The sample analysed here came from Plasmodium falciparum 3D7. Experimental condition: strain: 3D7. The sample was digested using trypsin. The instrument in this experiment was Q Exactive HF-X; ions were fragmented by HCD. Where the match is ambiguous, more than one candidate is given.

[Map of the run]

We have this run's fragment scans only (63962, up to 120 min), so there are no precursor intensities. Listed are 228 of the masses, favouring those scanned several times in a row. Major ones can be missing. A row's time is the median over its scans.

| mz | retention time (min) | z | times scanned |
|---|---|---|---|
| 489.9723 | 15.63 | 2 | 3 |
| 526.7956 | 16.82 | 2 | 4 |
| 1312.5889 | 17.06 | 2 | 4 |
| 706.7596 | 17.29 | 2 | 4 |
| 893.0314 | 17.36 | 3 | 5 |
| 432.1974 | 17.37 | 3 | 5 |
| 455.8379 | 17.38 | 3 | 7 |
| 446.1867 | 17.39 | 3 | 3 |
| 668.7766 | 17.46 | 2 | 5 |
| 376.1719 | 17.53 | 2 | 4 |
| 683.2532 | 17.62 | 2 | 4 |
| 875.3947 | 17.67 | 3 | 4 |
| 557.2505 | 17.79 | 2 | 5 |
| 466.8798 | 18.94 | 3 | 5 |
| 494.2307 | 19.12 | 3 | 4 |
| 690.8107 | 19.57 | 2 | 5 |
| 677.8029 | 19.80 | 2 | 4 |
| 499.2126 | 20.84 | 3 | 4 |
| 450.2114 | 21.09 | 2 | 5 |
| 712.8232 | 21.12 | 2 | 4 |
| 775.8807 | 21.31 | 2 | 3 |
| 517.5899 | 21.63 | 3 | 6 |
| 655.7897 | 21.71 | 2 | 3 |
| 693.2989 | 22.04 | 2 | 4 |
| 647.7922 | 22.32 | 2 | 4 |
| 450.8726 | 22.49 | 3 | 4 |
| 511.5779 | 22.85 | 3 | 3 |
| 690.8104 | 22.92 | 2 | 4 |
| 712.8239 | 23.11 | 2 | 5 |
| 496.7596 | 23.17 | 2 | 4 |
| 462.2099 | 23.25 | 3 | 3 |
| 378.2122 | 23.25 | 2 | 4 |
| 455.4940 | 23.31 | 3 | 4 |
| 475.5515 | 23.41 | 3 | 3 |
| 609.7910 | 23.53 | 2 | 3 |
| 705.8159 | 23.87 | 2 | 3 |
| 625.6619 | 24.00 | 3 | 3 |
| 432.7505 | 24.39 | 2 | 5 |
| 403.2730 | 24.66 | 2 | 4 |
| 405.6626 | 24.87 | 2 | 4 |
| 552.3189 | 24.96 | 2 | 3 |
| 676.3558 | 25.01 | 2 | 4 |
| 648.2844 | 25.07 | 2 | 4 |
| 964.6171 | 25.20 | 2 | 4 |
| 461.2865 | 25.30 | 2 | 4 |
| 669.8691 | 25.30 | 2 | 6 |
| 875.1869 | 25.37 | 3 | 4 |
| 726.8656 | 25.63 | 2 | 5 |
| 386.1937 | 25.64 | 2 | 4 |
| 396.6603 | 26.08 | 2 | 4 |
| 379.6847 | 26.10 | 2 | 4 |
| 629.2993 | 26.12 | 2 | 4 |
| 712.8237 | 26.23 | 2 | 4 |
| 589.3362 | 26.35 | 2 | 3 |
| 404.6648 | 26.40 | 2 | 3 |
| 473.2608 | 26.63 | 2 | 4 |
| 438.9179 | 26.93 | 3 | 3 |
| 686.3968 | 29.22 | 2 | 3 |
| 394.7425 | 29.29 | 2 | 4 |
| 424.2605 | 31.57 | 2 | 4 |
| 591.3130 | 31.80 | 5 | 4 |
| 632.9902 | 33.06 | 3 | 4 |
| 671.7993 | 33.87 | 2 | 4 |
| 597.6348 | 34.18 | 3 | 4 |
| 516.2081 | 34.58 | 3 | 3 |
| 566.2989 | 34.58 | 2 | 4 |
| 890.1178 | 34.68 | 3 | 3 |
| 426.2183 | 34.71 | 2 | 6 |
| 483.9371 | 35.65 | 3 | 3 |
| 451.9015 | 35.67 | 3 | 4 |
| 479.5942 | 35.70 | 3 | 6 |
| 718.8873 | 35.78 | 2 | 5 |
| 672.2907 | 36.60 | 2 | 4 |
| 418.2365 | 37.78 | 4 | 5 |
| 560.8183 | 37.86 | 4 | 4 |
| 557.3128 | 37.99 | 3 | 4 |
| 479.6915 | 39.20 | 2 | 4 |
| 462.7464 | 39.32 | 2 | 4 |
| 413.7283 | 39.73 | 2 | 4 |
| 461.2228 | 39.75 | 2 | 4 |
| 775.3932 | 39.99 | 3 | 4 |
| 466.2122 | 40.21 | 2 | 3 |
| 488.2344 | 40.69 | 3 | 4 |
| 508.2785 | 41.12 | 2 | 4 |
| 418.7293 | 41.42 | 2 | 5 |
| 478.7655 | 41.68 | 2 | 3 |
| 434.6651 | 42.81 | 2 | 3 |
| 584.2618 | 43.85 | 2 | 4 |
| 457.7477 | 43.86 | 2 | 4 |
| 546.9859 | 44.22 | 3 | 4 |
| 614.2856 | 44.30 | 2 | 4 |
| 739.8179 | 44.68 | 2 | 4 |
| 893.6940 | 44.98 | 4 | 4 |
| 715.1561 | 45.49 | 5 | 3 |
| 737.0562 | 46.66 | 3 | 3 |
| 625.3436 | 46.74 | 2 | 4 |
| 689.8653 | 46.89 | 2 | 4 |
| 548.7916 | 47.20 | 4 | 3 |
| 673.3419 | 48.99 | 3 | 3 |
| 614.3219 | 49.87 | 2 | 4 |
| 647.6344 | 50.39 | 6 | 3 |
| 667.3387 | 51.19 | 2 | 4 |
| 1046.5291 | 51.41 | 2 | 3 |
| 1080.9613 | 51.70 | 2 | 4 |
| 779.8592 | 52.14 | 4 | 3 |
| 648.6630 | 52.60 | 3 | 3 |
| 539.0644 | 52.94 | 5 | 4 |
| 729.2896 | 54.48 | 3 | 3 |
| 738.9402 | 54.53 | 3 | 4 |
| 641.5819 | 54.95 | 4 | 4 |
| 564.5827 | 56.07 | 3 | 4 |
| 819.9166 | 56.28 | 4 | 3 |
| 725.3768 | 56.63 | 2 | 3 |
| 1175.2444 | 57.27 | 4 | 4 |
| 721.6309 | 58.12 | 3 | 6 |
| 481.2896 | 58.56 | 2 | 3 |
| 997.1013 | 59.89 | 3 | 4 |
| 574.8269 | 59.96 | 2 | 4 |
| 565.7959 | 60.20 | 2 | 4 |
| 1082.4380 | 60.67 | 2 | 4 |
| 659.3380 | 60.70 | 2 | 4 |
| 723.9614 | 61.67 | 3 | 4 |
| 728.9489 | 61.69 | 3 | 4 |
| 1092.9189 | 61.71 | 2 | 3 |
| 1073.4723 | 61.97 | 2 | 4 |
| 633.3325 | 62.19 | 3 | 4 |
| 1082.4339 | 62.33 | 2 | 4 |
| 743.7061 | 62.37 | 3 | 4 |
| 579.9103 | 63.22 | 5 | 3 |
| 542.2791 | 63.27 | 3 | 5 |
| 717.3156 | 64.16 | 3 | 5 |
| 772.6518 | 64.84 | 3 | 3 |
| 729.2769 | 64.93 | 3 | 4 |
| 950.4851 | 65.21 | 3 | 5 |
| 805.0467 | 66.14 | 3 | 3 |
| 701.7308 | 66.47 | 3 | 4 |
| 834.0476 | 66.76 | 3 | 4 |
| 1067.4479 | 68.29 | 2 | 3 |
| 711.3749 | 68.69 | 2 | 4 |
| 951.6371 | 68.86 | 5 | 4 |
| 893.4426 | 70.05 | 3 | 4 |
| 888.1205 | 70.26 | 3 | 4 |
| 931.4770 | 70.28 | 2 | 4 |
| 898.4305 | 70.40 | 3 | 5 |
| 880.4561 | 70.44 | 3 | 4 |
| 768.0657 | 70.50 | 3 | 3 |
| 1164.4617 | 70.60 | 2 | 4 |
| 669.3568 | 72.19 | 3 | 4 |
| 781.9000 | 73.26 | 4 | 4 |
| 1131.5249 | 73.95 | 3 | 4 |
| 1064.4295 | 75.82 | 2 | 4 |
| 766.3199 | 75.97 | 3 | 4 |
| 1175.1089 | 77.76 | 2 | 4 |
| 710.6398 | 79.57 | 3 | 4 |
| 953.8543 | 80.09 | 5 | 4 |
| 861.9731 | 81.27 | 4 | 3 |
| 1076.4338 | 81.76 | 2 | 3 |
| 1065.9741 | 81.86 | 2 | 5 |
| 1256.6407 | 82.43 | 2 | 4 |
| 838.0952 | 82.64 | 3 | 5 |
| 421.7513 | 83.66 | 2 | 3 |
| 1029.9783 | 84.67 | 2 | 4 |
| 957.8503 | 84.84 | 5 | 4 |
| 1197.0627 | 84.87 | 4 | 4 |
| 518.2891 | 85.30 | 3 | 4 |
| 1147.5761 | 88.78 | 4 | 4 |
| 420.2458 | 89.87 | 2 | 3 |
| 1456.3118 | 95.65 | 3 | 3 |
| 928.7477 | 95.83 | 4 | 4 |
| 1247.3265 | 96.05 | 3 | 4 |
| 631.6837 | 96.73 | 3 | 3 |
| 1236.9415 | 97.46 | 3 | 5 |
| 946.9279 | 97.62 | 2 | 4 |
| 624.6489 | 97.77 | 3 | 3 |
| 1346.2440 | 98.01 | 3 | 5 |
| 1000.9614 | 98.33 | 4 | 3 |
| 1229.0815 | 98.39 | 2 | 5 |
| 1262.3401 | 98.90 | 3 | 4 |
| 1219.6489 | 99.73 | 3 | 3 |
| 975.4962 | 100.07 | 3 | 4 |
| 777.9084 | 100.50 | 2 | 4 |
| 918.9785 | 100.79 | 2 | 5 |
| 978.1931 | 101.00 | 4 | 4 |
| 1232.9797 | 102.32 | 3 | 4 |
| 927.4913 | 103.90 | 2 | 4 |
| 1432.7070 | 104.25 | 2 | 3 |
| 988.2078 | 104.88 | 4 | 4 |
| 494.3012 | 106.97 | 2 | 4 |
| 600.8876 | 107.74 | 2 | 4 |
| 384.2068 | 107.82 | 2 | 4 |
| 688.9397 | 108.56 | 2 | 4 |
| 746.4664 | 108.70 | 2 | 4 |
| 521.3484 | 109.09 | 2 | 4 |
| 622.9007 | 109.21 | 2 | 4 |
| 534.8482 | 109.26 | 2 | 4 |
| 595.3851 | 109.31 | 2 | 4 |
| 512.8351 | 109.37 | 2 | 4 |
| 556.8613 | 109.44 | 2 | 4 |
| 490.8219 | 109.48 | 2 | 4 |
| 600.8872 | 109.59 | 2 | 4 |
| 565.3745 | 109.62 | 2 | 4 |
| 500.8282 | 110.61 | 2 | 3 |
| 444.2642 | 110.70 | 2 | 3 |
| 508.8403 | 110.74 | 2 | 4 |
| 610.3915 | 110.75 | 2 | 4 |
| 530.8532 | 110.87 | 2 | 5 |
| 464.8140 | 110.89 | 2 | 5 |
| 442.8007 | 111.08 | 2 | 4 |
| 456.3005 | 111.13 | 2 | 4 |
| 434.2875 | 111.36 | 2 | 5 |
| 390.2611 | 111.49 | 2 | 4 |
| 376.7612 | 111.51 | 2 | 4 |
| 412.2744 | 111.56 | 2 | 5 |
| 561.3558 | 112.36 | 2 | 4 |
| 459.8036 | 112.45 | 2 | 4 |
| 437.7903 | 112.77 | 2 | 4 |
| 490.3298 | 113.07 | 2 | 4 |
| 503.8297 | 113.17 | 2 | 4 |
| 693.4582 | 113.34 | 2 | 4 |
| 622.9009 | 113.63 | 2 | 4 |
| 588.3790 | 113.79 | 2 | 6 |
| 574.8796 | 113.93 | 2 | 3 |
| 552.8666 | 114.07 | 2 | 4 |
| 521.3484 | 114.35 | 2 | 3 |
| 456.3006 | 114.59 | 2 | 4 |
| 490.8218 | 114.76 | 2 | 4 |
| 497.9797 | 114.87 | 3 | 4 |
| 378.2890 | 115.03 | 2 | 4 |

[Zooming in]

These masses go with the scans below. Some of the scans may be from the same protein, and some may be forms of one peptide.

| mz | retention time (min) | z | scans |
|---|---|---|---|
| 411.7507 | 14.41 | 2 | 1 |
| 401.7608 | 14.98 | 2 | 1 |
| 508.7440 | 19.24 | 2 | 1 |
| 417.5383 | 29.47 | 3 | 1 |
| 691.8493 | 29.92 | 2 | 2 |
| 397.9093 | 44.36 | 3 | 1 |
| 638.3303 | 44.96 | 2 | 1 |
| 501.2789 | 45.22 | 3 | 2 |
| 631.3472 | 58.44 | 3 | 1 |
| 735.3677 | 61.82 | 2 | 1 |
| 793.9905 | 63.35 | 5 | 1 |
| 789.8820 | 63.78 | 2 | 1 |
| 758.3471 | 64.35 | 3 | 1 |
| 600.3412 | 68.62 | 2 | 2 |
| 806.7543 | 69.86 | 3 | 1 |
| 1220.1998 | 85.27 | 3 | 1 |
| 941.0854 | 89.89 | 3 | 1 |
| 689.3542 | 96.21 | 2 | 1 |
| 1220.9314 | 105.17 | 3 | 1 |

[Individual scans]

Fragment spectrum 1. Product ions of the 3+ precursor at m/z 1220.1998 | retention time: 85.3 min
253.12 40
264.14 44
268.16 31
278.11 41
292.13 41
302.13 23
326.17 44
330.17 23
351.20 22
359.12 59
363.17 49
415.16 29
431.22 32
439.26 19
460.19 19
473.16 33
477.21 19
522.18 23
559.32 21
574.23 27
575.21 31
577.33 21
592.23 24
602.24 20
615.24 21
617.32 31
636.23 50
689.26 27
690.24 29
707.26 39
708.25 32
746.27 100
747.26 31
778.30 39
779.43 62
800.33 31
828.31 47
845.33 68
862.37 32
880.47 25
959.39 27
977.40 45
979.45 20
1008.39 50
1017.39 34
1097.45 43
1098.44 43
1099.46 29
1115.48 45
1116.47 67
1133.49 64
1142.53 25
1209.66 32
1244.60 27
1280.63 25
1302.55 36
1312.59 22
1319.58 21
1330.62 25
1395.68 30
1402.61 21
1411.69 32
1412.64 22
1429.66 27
What each peak is: none
Candidate peptides: no confident match

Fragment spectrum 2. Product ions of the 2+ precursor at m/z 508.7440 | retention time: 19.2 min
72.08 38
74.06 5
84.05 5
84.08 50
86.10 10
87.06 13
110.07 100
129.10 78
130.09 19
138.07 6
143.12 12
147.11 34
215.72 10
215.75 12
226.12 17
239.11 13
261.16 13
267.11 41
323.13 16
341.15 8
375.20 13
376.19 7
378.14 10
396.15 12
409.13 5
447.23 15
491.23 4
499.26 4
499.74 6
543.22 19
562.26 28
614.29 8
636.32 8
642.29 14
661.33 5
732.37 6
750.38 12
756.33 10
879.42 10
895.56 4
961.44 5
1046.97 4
What each peak is:
- imm. H, 110.07
- y1-H2O, 129.10
- imm. K-NH3, 84.08
- b2, 267.11
- imm. V, 72.08
- y1, 147.11
- y1-NH3, 130.09
- b4, 543.22
- b5, 642.29
- y2, 261.16
- a2, 239.11
- imm. N, 87.06
- y3, 375.20
- b3, 396.15
- y6, 750.38
- y7, 879.42
- b6, 756.33
- b3-H2O, 378.14
- a5, 614.29
- precursor-H2O++, 499.74
- y6-H2O, 732.37
- imm. E-H2O, 84.05
Candidate peptides:
1. HEEFVNNK (high, 99%)
Protein: Peroxiredoxin (PF3D7_1027300, Q8IJD0)

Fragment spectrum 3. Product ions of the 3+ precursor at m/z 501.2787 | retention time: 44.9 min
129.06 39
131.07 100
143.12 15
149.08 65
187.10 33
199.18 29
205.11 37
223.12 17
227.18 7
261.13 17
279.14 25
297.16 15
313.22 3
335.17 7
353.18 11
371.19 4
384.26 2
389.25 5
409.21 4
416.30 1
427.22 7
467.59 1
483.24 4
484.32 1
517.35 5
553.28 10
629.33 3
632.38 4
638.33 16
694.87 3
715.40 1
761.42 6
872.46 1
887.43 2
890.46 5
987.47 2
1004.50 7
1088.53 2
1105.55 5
What each peak is:
- a2, 199.18
- y11++, 638.33
- y9++, 553.28
- b2, 227.18
- y8, 1004.50
- y6, 761.42
- y7, 890.46
- y4, 517.35
- y3, 389.25
- y9, 1105.55
- y5, 632.38
- y12++, 694.87
- y11-H2O++, 629.33
- y8-NH3, 987.47
- y9-NH3, 1088.53
- y7-H2O, 872.46
Candidate peptides:
1. LLGLTNEEDKTIR (high, 99%)
Protein: Peroxiredoxin (PF3D7_1027300, Q8IJD0)

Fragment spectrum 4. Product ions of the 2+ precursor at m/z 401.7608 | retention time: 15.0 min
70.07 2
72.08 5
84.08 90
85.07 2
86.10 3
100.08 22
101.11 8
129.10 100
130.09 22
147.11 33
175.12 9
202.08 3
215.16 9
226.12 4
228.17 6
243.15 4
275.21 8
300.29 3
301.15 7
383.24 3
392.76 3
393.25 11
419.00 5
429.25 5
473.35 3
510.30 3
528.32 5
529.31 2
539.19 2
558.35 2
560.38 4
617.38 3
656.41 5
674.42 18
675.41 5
What each peak is:
- y1-H2O, 129.10
- imm. K-NH3, 84.08
- y1, 147.11
- y1-NH3, 130.09
- y6, 674.42
- precursor-NH3++, 393.25
- y2, 275.21
- a1, 101.11
- internal-NSV, 301.15
- b5, 528.32
- b6, 656.41
- imm. V, 72.08
- b4, 429.25
- y5, 560.38
- b2, 243.15
- b2-NH3, 226.12
- y4, 473.35
- precursor-H2O++, 392.76
- b5-H2O, 510.30
Candidate peptides:
1. KNSVVKK (high, 99%)
Protein: Peroxiredoxin (PF3D7_1027300, Q8IJD0)

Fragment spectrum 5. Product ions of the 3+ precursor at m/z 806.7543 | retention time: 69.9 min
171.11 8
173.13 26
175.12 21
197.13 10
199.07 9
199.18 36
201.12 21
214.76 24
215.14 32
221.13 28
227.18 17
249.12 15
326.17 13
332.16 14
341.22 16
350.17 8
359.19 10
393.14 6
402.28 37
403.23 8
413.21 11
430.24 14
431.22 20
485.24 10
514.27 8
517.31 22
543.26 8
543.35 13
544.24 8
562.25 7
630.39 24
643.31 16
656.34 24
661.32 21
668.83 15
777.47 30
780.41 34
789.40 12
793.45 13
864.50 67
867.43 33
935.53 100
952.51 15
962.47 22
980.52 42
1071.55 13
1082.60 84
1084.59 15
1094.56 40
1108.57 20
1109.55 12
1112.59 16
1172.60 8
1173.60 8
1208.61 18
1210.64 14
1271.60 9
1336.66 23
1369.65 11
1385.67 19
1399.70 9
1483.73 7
What each peak is:
- y10, 1336.66
- y5, 661.32
- y1, 175.12
- y5-H2O, 643.31
- y10++, 668.83
- y6, 789.40
- y3, 403.23
Candidate peptides:
1. IQNLELEEIDRLYKEELDR (low, 40%)
Protein: Liver specific protein 2, putative (PF3D7_0405300, Q8I1X6), if the peptide is right

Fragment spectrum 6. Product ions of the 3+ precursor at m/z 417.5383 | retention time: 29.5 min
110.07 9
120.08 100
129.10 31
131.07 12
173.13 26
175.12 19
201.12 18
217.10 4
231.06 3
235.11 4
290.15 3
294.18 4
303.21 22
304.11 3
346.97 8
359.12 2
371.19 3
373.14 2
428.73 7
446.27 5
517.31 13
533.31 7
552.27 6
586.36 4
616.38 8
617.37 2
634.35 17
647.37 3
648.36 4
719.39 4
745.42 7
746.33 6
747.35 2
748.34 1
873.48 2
What each peak is:
- imm. F, 120.08
- y1, 175.12
- y4, 517.31
- y5, 616.38
- y6, 745.42
- y7-NH3++, 428.73
- y9++, 552.27
- a2, 235.11
- y2, 290.15
- internal-DD, 231.06
- internal-DQE, 373.14
- internal-DDQ, 359.12
- y7, 873.48
Candidate peptides:
1. FDDQEVVKDR (high, 99%)
Protein: Endoplasmic reticulum chaperone BIP (PF3D7_0917900, Q8I2X4)

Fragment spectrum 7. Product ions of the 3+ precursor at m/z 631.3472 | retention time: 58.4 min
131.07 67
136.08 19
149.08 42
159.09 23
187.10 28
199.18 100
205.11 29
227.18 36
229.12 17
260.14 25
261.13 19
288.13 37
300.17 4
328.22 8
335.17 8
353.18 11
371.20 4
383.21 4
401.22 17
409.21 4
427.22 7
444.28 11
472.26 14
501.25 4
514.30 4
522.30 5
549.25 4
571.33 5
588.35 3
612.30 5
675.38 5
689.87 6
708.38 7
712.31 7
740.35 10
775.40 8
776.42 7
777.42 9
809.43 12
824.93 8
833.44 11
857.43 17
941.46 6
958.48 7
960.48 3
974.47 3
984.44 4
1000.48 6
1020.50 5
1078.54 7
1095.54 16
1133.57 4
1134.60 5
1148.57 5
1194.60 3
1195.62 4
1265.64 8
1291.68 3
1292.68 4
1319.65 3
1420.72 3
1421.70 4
What each peak is:
- a2, 199.18
- b2, 227.18
- imm. W, 159.09
- internal-ITW, 401.22
- y2-NH3, 229.12
- y7, 857.43
- y9, 1095.54
- internal-TWLA, 472.26
- y14++, 833.44
- internal-PKQEEQ, 740.35
- b3, 328.22
- y11, 1265.64
- y14-NH3++, 824.93
- y8, 958.48
- y12++, 689.87
- y8-NH3, 941.46
- internal-PKQEE, 612.30
- internal-ITW-H2O, 383.21
- b4, 514.30
- y10, 1194.60
Candidate peptides:
1. IITWLAVHTPKQEEQV (high, 99%)
Protein: Prodrug activation and resistance esterase (PF3D7_0709700, Q8IBZ2)

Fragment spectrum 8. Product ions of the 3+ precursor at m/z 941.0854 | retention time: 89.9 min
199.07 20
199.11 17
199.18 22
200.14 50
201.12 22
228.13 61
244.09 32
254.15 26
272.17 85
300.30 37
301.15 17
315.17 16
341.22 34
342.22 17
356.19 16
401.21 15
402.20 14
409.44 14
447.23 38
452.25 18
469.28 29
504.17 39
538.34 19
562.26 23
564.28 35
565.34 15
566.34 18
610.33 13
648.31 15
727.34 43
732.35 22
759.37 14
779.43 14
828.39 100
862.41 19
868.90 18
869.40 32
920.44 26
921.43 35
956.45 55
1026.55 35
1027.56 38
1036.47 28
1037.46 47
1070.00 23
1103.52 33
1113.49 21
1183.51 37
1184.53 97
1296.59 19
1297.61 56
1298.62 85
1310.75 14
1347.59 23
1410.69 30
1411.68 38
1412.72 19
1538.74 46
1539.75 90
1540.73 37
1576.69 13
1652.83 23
What each peak is:
- y6, 828.39
- y2, 272.17
- y7, 956.45
- y5, 727.34
- b4-H2O, 504.17
- y4, 564.28
- y8, 1103.52
- b2, 244.09
- y10, 1347.59
- y3, 401.21
Candidate peptides:
1. ENYDFYGLDKDLDEFQTYYEPR picked at isotope +1 (fairly high, 90%)
Protein: DnaJ protein, putative (PF3D7_1473200, Q8IKA6)

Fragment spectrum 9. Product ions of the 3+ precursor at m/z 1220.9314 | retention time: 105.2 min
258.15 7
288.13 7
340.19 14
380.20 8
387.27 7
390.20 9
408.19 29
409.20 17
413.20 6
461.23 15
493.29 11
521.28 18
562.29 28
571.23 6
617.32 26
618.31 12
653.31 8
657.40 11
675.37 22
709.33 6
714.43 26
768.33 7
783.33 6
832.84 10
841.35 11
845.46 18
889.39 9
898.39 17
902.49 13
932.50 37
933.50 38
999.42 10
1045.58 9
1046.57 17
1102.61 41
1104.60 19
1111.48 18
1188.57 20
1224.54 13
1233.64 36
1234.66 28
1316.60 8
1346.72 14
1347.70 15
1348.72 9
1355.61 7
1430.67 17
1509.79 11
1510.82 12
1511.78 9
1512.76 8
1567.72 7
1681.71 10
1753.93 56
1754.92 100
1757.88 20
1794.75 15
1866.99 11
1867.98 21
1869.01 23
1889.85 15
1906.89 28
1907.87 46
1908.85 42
What each peak is:
- y16, 1753.93
- y11, 1102.61
- y9 iso1, 933.50
- y9, 932.50
- y12, 1233.64
- internal-PFY, 408.19
- b17, 1906.89
- y12++, 617.32
- y7, 714.43
- y20++, 1104.60
- internal-LPFY, 521.28
- y8, 845.46
- y10 iso1, 1046.57
- b17-NH3, 1889.85
- y13, 1346.72
- b11, 1224.54
- y17, 1866.99
- y6, 657.40
- y14, 1509.79
- y10, 1045.58
- b7, 768.33
- y3, 387.27
- internal-GLS, 258.15
Candidate peptides:
1. DNNSSLHDNINNNNNILPFYIMGLSMGGNVVLR picked at isotope +1 (very low, 25%)
2. DNNSSLHDN[Deamidated]INNNNNILPFYIMGLSMGGNVVLR (very low, 15%)
3. DNNSSLHDNINNN[Deamidated]NNILPFYIMGLSMGGNVVLR (very low, 15%)
4. DNNSSLHDNINNNN[Deamidated]NILPFYIMGLSMGGNVVLR (very low, 10%)
Protein: Prodrug activation and resistance esterase (PF3D7_0709700, Q8IBZ2), if the peptide is right

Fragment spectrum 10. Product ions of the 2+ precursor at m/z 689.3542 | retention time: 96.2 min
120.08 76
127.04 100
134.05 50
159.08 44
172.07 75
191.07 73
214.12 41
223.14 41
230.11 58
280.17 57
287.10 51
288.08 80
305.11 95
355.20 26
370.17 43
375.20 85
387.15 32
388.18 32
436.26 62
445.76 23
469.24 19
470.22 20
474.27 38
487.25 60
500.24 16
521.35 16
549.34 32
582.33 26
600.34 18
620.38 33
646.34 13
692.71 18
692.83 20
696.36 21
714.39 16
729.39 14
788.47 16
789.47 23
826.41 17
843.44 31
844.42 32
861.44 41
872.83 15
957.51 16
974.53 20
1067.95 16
What each peak is:
- y3, 305.11
- internal-LNF, 375.20
- y3-NH3, 288.08
- imm. F, 120.08
- internal-NG, 172.07
- y2, 191.07
- b5, 487.25
- internal-TQ, 230.11
- y3-H2O, 287.10
- y1, 134.05
- b2, 159.08
- b4-H2O, 370.17
- internal-VN, 214.12
- internal-VLNF, 474.27
- y4-NH3, 387.15
- b8-NH3, 844.42
- b4, 388.18
- b8-H2O, 843.44
- b6-H2O, 582.33
- b7-H2O, 696.36
- b5-NH3, 470.22
- b9, 974.53
- b5-H2O, 469.24
- b6, 600.34
- b7, 714.39
- b9-NH3, 957.51
- y5-NH3, 500.24
Candidate peptides:
1. SATQVLNFLVNGD (high, 99%)
Protein: Peroxiredoxin (PF3D7_1027300, Q8IJD0)

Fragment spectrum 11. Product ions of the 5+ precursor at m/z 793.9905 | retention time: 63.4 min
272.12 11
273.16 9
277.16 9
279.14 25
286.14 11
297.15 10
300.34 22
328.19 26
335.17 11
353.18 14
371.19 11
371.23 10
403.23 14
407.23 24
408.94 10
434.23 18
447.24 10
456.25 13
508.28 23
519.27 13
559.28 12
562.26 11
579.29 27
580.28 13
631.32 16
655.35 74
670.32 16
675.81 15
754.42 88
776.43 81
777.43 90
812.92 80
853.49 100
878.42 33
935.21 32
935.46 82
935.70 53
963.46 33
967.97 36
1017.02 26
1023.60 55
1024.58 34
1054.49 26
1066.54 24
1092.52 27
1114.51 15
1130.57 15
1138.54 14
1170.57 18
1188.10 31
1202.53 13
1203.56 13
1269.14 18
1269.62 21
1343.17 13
What each peak is:
- y7, 853.49
- y6, 754.42
- y5, 655.35
- y9, 1023.60
- y20++, 1188.10
- y17++, 1017.02
- b3, 328.19
- y18++, 1066.54
- y3, 407.23
- y4, 508.28
- y21++, 1269.62
- internal-EVLN, 456.25
- y22++, 1343.17
Candidate peptides:
1. VEVLNHNGETTSFYNEVEKHKEN[Deamidated]NEGIVVFTYPK (low, 40%)
2. VEVLNHNGETTSFYNEVEKHKENN[Deamidated]EGIVVFTYPK (very low, 25%)
3. VEVLNHNGETTSFYN[Deamidated]EVEKHKENNEGIVVFTYPK (very low, 15%)
4. VEVLNHN[Deamidated]GETTSFYNEVEKHKENNEGIVVFTYPK (very low, 5%)
Protein: Peroxiredoxin (PF3D7_1027300, Q8IJD0), if the peptide is right

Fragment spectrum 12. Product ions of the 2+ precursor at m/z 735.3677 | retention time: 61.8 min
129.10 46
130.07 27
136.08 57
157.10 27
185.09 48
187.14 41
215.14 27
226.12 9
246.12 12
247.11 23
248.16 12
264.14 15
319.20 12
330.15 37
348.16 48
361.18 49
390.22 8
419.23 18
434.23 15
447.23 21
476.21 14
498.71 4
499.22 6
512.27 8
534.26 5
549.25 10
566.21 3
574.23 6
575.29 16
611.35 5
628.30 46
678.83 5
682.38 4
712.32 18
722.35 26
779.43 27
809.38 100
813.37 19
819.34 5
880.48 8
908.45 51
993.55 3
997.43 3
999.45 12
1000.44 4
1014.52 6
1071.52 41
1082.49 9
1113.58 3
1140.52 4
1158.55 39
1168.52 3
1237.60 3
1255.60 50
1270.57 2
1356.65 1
What each peak is:
- y7, 809.38
- imm. Y, 136.08
- y8, 908.45
- y11, 1255.60
- y3, 361.18
- internal-PS, 185.09
- internal-PSY, 348.16
- y11++, 628.30
- a2, 187.14
- y9, 1071.52
- y10, 1158.55
- internal-PSY-H2O, 330.15
- internal-PS-CO, 157.10
- b2, 215.14
- y6, 722.35
- internal-PSYV, 447.23
- y4, 476.21
- y12++, 678.83
- internal-PSYVS, 534.26
- y11-H2O, 1237.60
- y12, 1356.65
Candidate peptides:
1. ITPSYVSFVDGER (high, 99%)
Protein: Endoplasmic reticulum chaperone BIP (PF3D7_0917900, Q8I2X4)

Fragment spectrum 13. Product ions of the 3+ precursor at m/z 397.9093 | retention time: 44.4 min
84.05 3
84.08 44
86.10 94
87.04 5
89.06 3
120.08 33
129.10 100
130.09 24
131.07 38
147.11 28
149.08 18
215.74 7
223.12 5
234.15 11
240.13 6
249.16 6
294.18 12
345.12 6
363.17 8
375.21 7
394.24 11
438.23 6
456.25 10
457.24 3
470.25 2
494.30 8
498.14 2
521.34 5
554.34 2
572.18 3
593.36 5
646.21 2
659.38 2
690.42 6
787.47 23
What each peak is:
- y1-H2O, 129.10
- imm. L/I, 86.10
- imm. K-NH3, 84.08
- imm. F, 120.08
- y1, 147.11
- y1-NH3, 130.09
- y7, 787.47
- internal-PPV, 294.18
- y2, 234.15
- y7++, 394.24
- y4, 494.30
- a2, 249.16
- y6, 690.42
- y5, 593.36
- internal-PPVFI, 554.34
Candidate peptides:
1. IYKPPVFISK (high, 99%)
Protein: SANT domain-containing protein (PF3D7_1225200, Q8I5G5)

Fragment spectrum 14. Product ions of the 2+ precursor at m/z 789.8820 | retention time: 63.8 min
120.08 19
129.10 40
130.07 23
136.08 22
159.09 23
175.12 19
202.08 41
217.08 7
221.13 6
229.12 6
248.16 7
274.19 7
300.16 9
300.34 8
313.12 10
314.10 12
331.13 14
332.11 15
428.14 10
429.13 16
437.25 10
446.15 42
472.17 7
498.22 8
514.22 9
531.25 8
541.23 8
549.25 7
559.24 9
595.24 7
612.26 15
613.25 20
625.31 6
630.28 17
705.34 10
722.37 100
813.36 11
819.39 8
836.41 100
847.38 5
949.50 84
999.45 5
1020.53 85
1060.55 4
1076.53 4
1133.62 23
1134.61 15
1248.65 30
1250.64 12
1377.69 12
What each peak is:
- y7, 836.41
- y6, 722.37
- y9, 1020.53
- y8, 949.50
- b4, 446.15
- b2, 202.08
- y11, 1248.65
- y10, 1133.62
- imm. Y, 136.08
- b6-NH3, 613.25
- y1, 175.12
- b6, 630.28
- b4-NH3, 429.13
- internal-SED, 332.11
- b6-H2O, 612.26
- b3, 331.13
- b3-NH3, 314.10
- y12, 1377.69
- b3-H2O, 313.12
- y3, 437.25
- y6-NH3, 705.34
- b4-H2O, 428.14
- b5, 559.24
- internal-DLA, 300.16
- a5, 531.25
- b5-H2O, 541.23
- y7-NH3, 819.39
- internal-SE, 217.08
- y2, 274.19
- internal-DL, 229.12
- y5, 625.31
Candidate peptides:
1. NSEDLAINPGMYVR (high, 99%)
Protein: Calcium-dependent protein kinase 1 (CDPK1, P62344)

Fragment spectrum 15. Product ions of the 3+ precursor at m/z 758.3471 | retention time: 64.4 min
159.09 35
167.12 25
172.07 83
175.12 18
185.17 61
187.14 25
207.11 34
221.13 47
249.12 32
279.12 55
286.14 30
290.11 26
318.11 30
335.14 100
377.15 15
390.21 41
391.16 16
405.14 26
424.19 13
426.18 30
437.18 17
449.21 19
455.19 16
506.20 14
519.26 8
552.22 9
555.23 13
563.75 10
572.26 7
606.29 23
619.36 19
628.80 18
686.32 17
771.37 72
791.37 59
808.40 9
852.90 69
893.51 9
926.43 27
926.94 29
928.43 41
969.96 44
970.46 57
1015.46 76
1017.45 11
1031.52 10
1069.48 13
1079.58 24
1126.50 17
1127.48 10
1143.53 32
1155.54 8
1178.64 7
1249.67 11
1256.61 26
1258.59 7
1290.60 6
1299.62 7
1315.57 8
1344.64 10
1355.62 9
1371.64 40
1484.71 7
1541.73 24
What each peak is:
- b3, 335.14
- b2, 172.07
- y9, 1015.46
- y14++, 771.37
- y15++, 852.90
- y7, 791.37
- y17++ iso1, 970.46
- y17++, 969.96
- y3, 390.21
- y8, 928.43
- y12, 1371.64
- imm. W, 159.09
- y10, 1143.53
- internal-GID, 286.14
- b3-NH3, 318.11
- y16++, 926.43
- y11, 1256.61
- b4-NH3, 405.14
- y14, 1541.73
- y5, 606.29
- internal-YGID, 449.21
- y11++, 628.80
- y12++, 686.32
- y10-NH3, 1126.50
- internal-GYSF, 455.19
- y10-NH3++, 563.75
- b5-NH3, 552.22
- y4, 519.26
- b11, 1258.59
- y10++, 572.26
- y13, 1484.71
Candidate peptides:
1. NGYSFYGIDLQSHGQSEGWK (high, 99%)
Protein: Prodrug activation and resistance esterase (PF3D7_0709700, Q8IBZ2)

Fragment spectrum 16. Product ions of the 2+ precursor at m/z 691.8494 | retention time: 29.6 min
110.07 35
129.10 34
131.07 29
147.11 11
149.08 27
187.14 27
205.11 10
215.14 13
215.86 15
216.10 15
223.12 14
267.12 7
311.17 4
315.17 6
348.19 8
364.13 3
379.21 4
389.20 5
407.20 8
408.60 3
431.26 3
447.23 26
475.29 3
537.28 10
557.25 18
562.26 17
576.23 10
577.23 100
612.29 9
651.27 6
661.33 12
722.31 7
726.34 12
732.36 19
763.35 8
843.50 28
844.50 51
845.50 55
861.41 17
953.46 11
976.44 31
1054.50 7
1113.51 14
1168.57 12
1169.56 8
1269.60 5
What each peak is:
- y1-H2O, 129.10
- a2, 187.14
- b2, 215.14
- y6, 726.34
- y10, 1168.57
- y1, 147.11
- y8, 953.46
- y3, 348.19
- y9, 1054.50
- y11, 1269.60
- b3-H2O, 311.17
Candidate peptides:
1. ITNTNINTYSNK (fairly high, 90%)
Protein: Syntaxin-binding protein, putative (PF3D7_0613700, C6KSX9)

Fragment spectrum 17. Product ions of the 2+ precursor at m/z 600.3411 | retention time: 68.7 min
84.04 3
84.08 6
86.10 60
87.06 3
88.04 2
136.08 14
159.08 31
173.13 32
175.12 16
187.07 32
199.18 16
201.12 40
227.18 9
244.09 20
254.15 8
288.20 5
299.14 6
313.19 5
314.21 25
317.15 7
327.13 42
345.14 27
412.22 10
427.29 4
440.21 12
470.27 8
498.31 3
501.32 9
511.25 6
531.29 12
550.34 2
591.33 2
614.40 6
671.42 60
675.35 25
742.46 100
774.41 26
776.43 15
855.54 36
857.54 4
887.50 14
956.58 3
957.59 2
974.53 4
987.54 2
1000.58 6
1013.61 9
What each peak is:
- y7, 742.46
- y6, 671.42
- imm. L/I, 86.10
- b4-H2O, 327.13
- y8, 855.54
- b2, 187.07
- a2, 159.08
- b4, 345.14
- b3, 244.09
- y1, 175.12
- b5-H2O, 440.21
- y4, 501.32
- y10, 1013.61
- a4, 317.15
- y5, 614.40
- b6-H2O, 511.25
- y10-H2O++, 498.31
- imm. N, 87.06
- a1, 88.04
Candidate peptides:
1. DAGTIAGLNIVR (high, 99%)
Protein: Endoplasmic reticulum chaperone BIP (PF3D7_0917900, Q8I2X4)

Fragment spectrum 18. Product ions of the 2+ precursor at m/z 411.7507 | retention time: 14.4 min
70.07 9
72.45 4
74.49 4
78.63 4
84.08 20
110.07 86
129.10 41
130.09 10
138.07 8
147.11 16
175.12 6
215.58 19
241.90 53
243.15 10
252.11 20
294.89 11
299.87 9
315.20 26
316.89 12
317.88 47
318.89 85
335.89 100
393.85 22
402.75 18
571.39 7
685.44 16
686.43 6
What each peak is:
- imm. H, 110.07
- y1-H2O, 129.10
- y3, 315.20
- imm. K-NH3, 84.08
- b2, 252.11
- precursor-H2O++, 402.75
- y6, 685.44
- y1, 147.11
- y1-NH3, 130.09
- imm. P, 70.07
- y5, 571.39
Candidate peptides:
1. HNKKPAK (high, 98%)
Protein: Peroxiredoxin (PF3D7_1027300, Q8IJD0)

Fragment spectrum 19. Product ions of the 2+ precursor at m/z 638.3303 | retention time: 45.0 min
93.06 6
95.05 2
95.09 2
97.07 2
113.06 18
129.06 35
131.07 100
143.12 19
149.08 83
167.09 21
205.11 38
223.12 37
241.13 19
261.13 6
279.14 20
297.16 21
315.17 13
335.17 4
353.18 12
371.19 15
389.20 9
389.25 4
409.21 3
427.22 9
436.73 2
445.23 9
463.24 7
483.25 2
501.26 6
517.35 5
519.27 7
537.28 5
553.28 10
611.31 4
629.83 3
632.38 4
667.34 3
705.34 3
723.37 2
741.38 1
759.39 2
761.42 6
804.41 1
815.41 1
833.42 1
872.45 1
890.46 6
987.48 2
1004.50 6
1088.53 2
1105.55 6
Against scan 3, this peptide measures about 226.17 Da lighter. Shared peaks include scan 3's y3, y4, y5, y6, y7, y8, y9 and y9++.
What each peak is:
- a2, 143.12
- y9++, 553.28
- y6, 761.42
- y8, 1004.50
- y9, 1105.55
- y7, 890.46
- y4, 517.35
- y3, 389.25
- y5, 632.38
- y8-NH3, 987.48
- y9-NH3, 1088.53
- y7-H2O++, 436.73
- y7-H2O, 872.45
Candidate peptides:
1. GLTNEEDKTIR (fairly high, 90%)
Protein: Peroxiredoxin (PF3D7_1027300, Q8IJD0)

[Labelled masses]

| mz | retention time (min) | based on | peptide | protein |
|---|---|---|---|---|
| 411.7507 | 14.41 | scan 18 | HNKKPAK | Peroxiredoxin (Q8IJD0) |
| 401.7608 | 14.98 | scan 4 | KNSVVKK | Peroxiredoxin (Q8IJD0) |
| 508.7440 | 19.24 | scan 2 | HEEFVNNK | Peroxiredoxin (Q8IJD0) |
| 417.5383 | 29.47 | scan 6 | FDDQEVVKDR | Endoplasmic reticulum chaperone BIP (Q8I2X4) |
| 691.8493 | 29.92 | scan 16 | ITNTNINTYSNK | Syntaxin-binding protein, putative (C6KSX9) |
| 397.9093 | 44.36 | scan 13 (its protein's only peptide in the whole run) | IYKPPVFISK | SANT domain-containing protein (Q8I5G5) (rests on one peptide) |
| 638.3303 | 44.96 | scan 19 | GLTNEEDKTIR | Peroxiredoxin (Q8IJD0) |
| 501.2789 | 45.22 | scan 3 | LLGLTNEEDKTIR | Peroxiredoxin (Q8IJD0) |
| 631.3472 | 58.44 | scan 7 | IITWLAVHTPKQEEQV | Prodrug activation and resistance esterase (Q8IBZ2) |
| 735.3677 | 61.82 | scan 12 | ITPSYVSFVDGER | Endoplasmic reticulum chaperone BIP (Q8I2X4) |
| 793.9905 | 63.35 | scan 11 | VEVLNHNGETTSFYNEVEKHKEN[Deamidated]NEGIVVFTYPK (only a guess) | Peroxiredoxin (Q8IJD0), if the peptide is right |
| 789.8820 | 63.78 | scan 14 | NSEDLAINPGMYVR | CDPK1 |
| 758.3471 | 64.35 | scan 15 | NGYSFYGIDLQSHGQSEGWK | Prodrug activation and resistance esterase (Q8IBZ2) |
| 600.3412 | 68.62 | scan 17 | DAGTIAGLNIVR | Endoplasmic reticulum chaperone BIP (Q8I2X4) |
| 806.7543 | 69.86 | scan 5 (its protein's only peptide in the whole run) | IQNLELEEIDRLYKEELDR (only a guess) | Liver specific protein 2, putative (Q8I1X6), if the peptide is right (rests on one peptide) |
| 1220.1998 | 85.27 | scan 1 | not assigned | - |
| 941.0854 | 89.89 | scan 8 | ENYDFYGLDKDLDEFQTYYEPR picked at isotope +1 | DnaJ protein, putative (Q8IKA6) |
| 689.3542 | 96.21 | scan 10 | SATQVLNFLVNGD | Peroxiredoxin (Q8IJD0) |
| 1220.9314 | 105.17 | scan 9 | DNNSSLHDNINNNNNILPFYIMGLSMGGNVVLR picked at isotope +1 (only a guess) | Prodrug activation and resistance esterase (Q8IBZ2), if the peptide is right |

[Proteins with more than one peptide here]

- Scans 2, 3, 4, 10, 18 and 19: 6 peptides of Peroxiredoxin (PF3D7_1027300, Q8IJD0). These scans cover residues 67-74, 112-124, 147-159, 288-294 and 381-387 of its 393 residues. Scan 11 may belong here too.
- Scans 6, 12 and 17: 3 peptides of Endoplasmic reticulum chaperone BIP (PF3D7_0917900, Q8I2X4). These scans cover residues 61-73, 102-111 and 184-195 of its 652 residues.
- Scans 7 and 15: 2 peptides of Prodrug activation and resistance esterase (PF3D7_0709700, Q8IBZ2). These scans cover residues 102-121 and 353-368 of its 368 residues. Scan 9 may belong here too.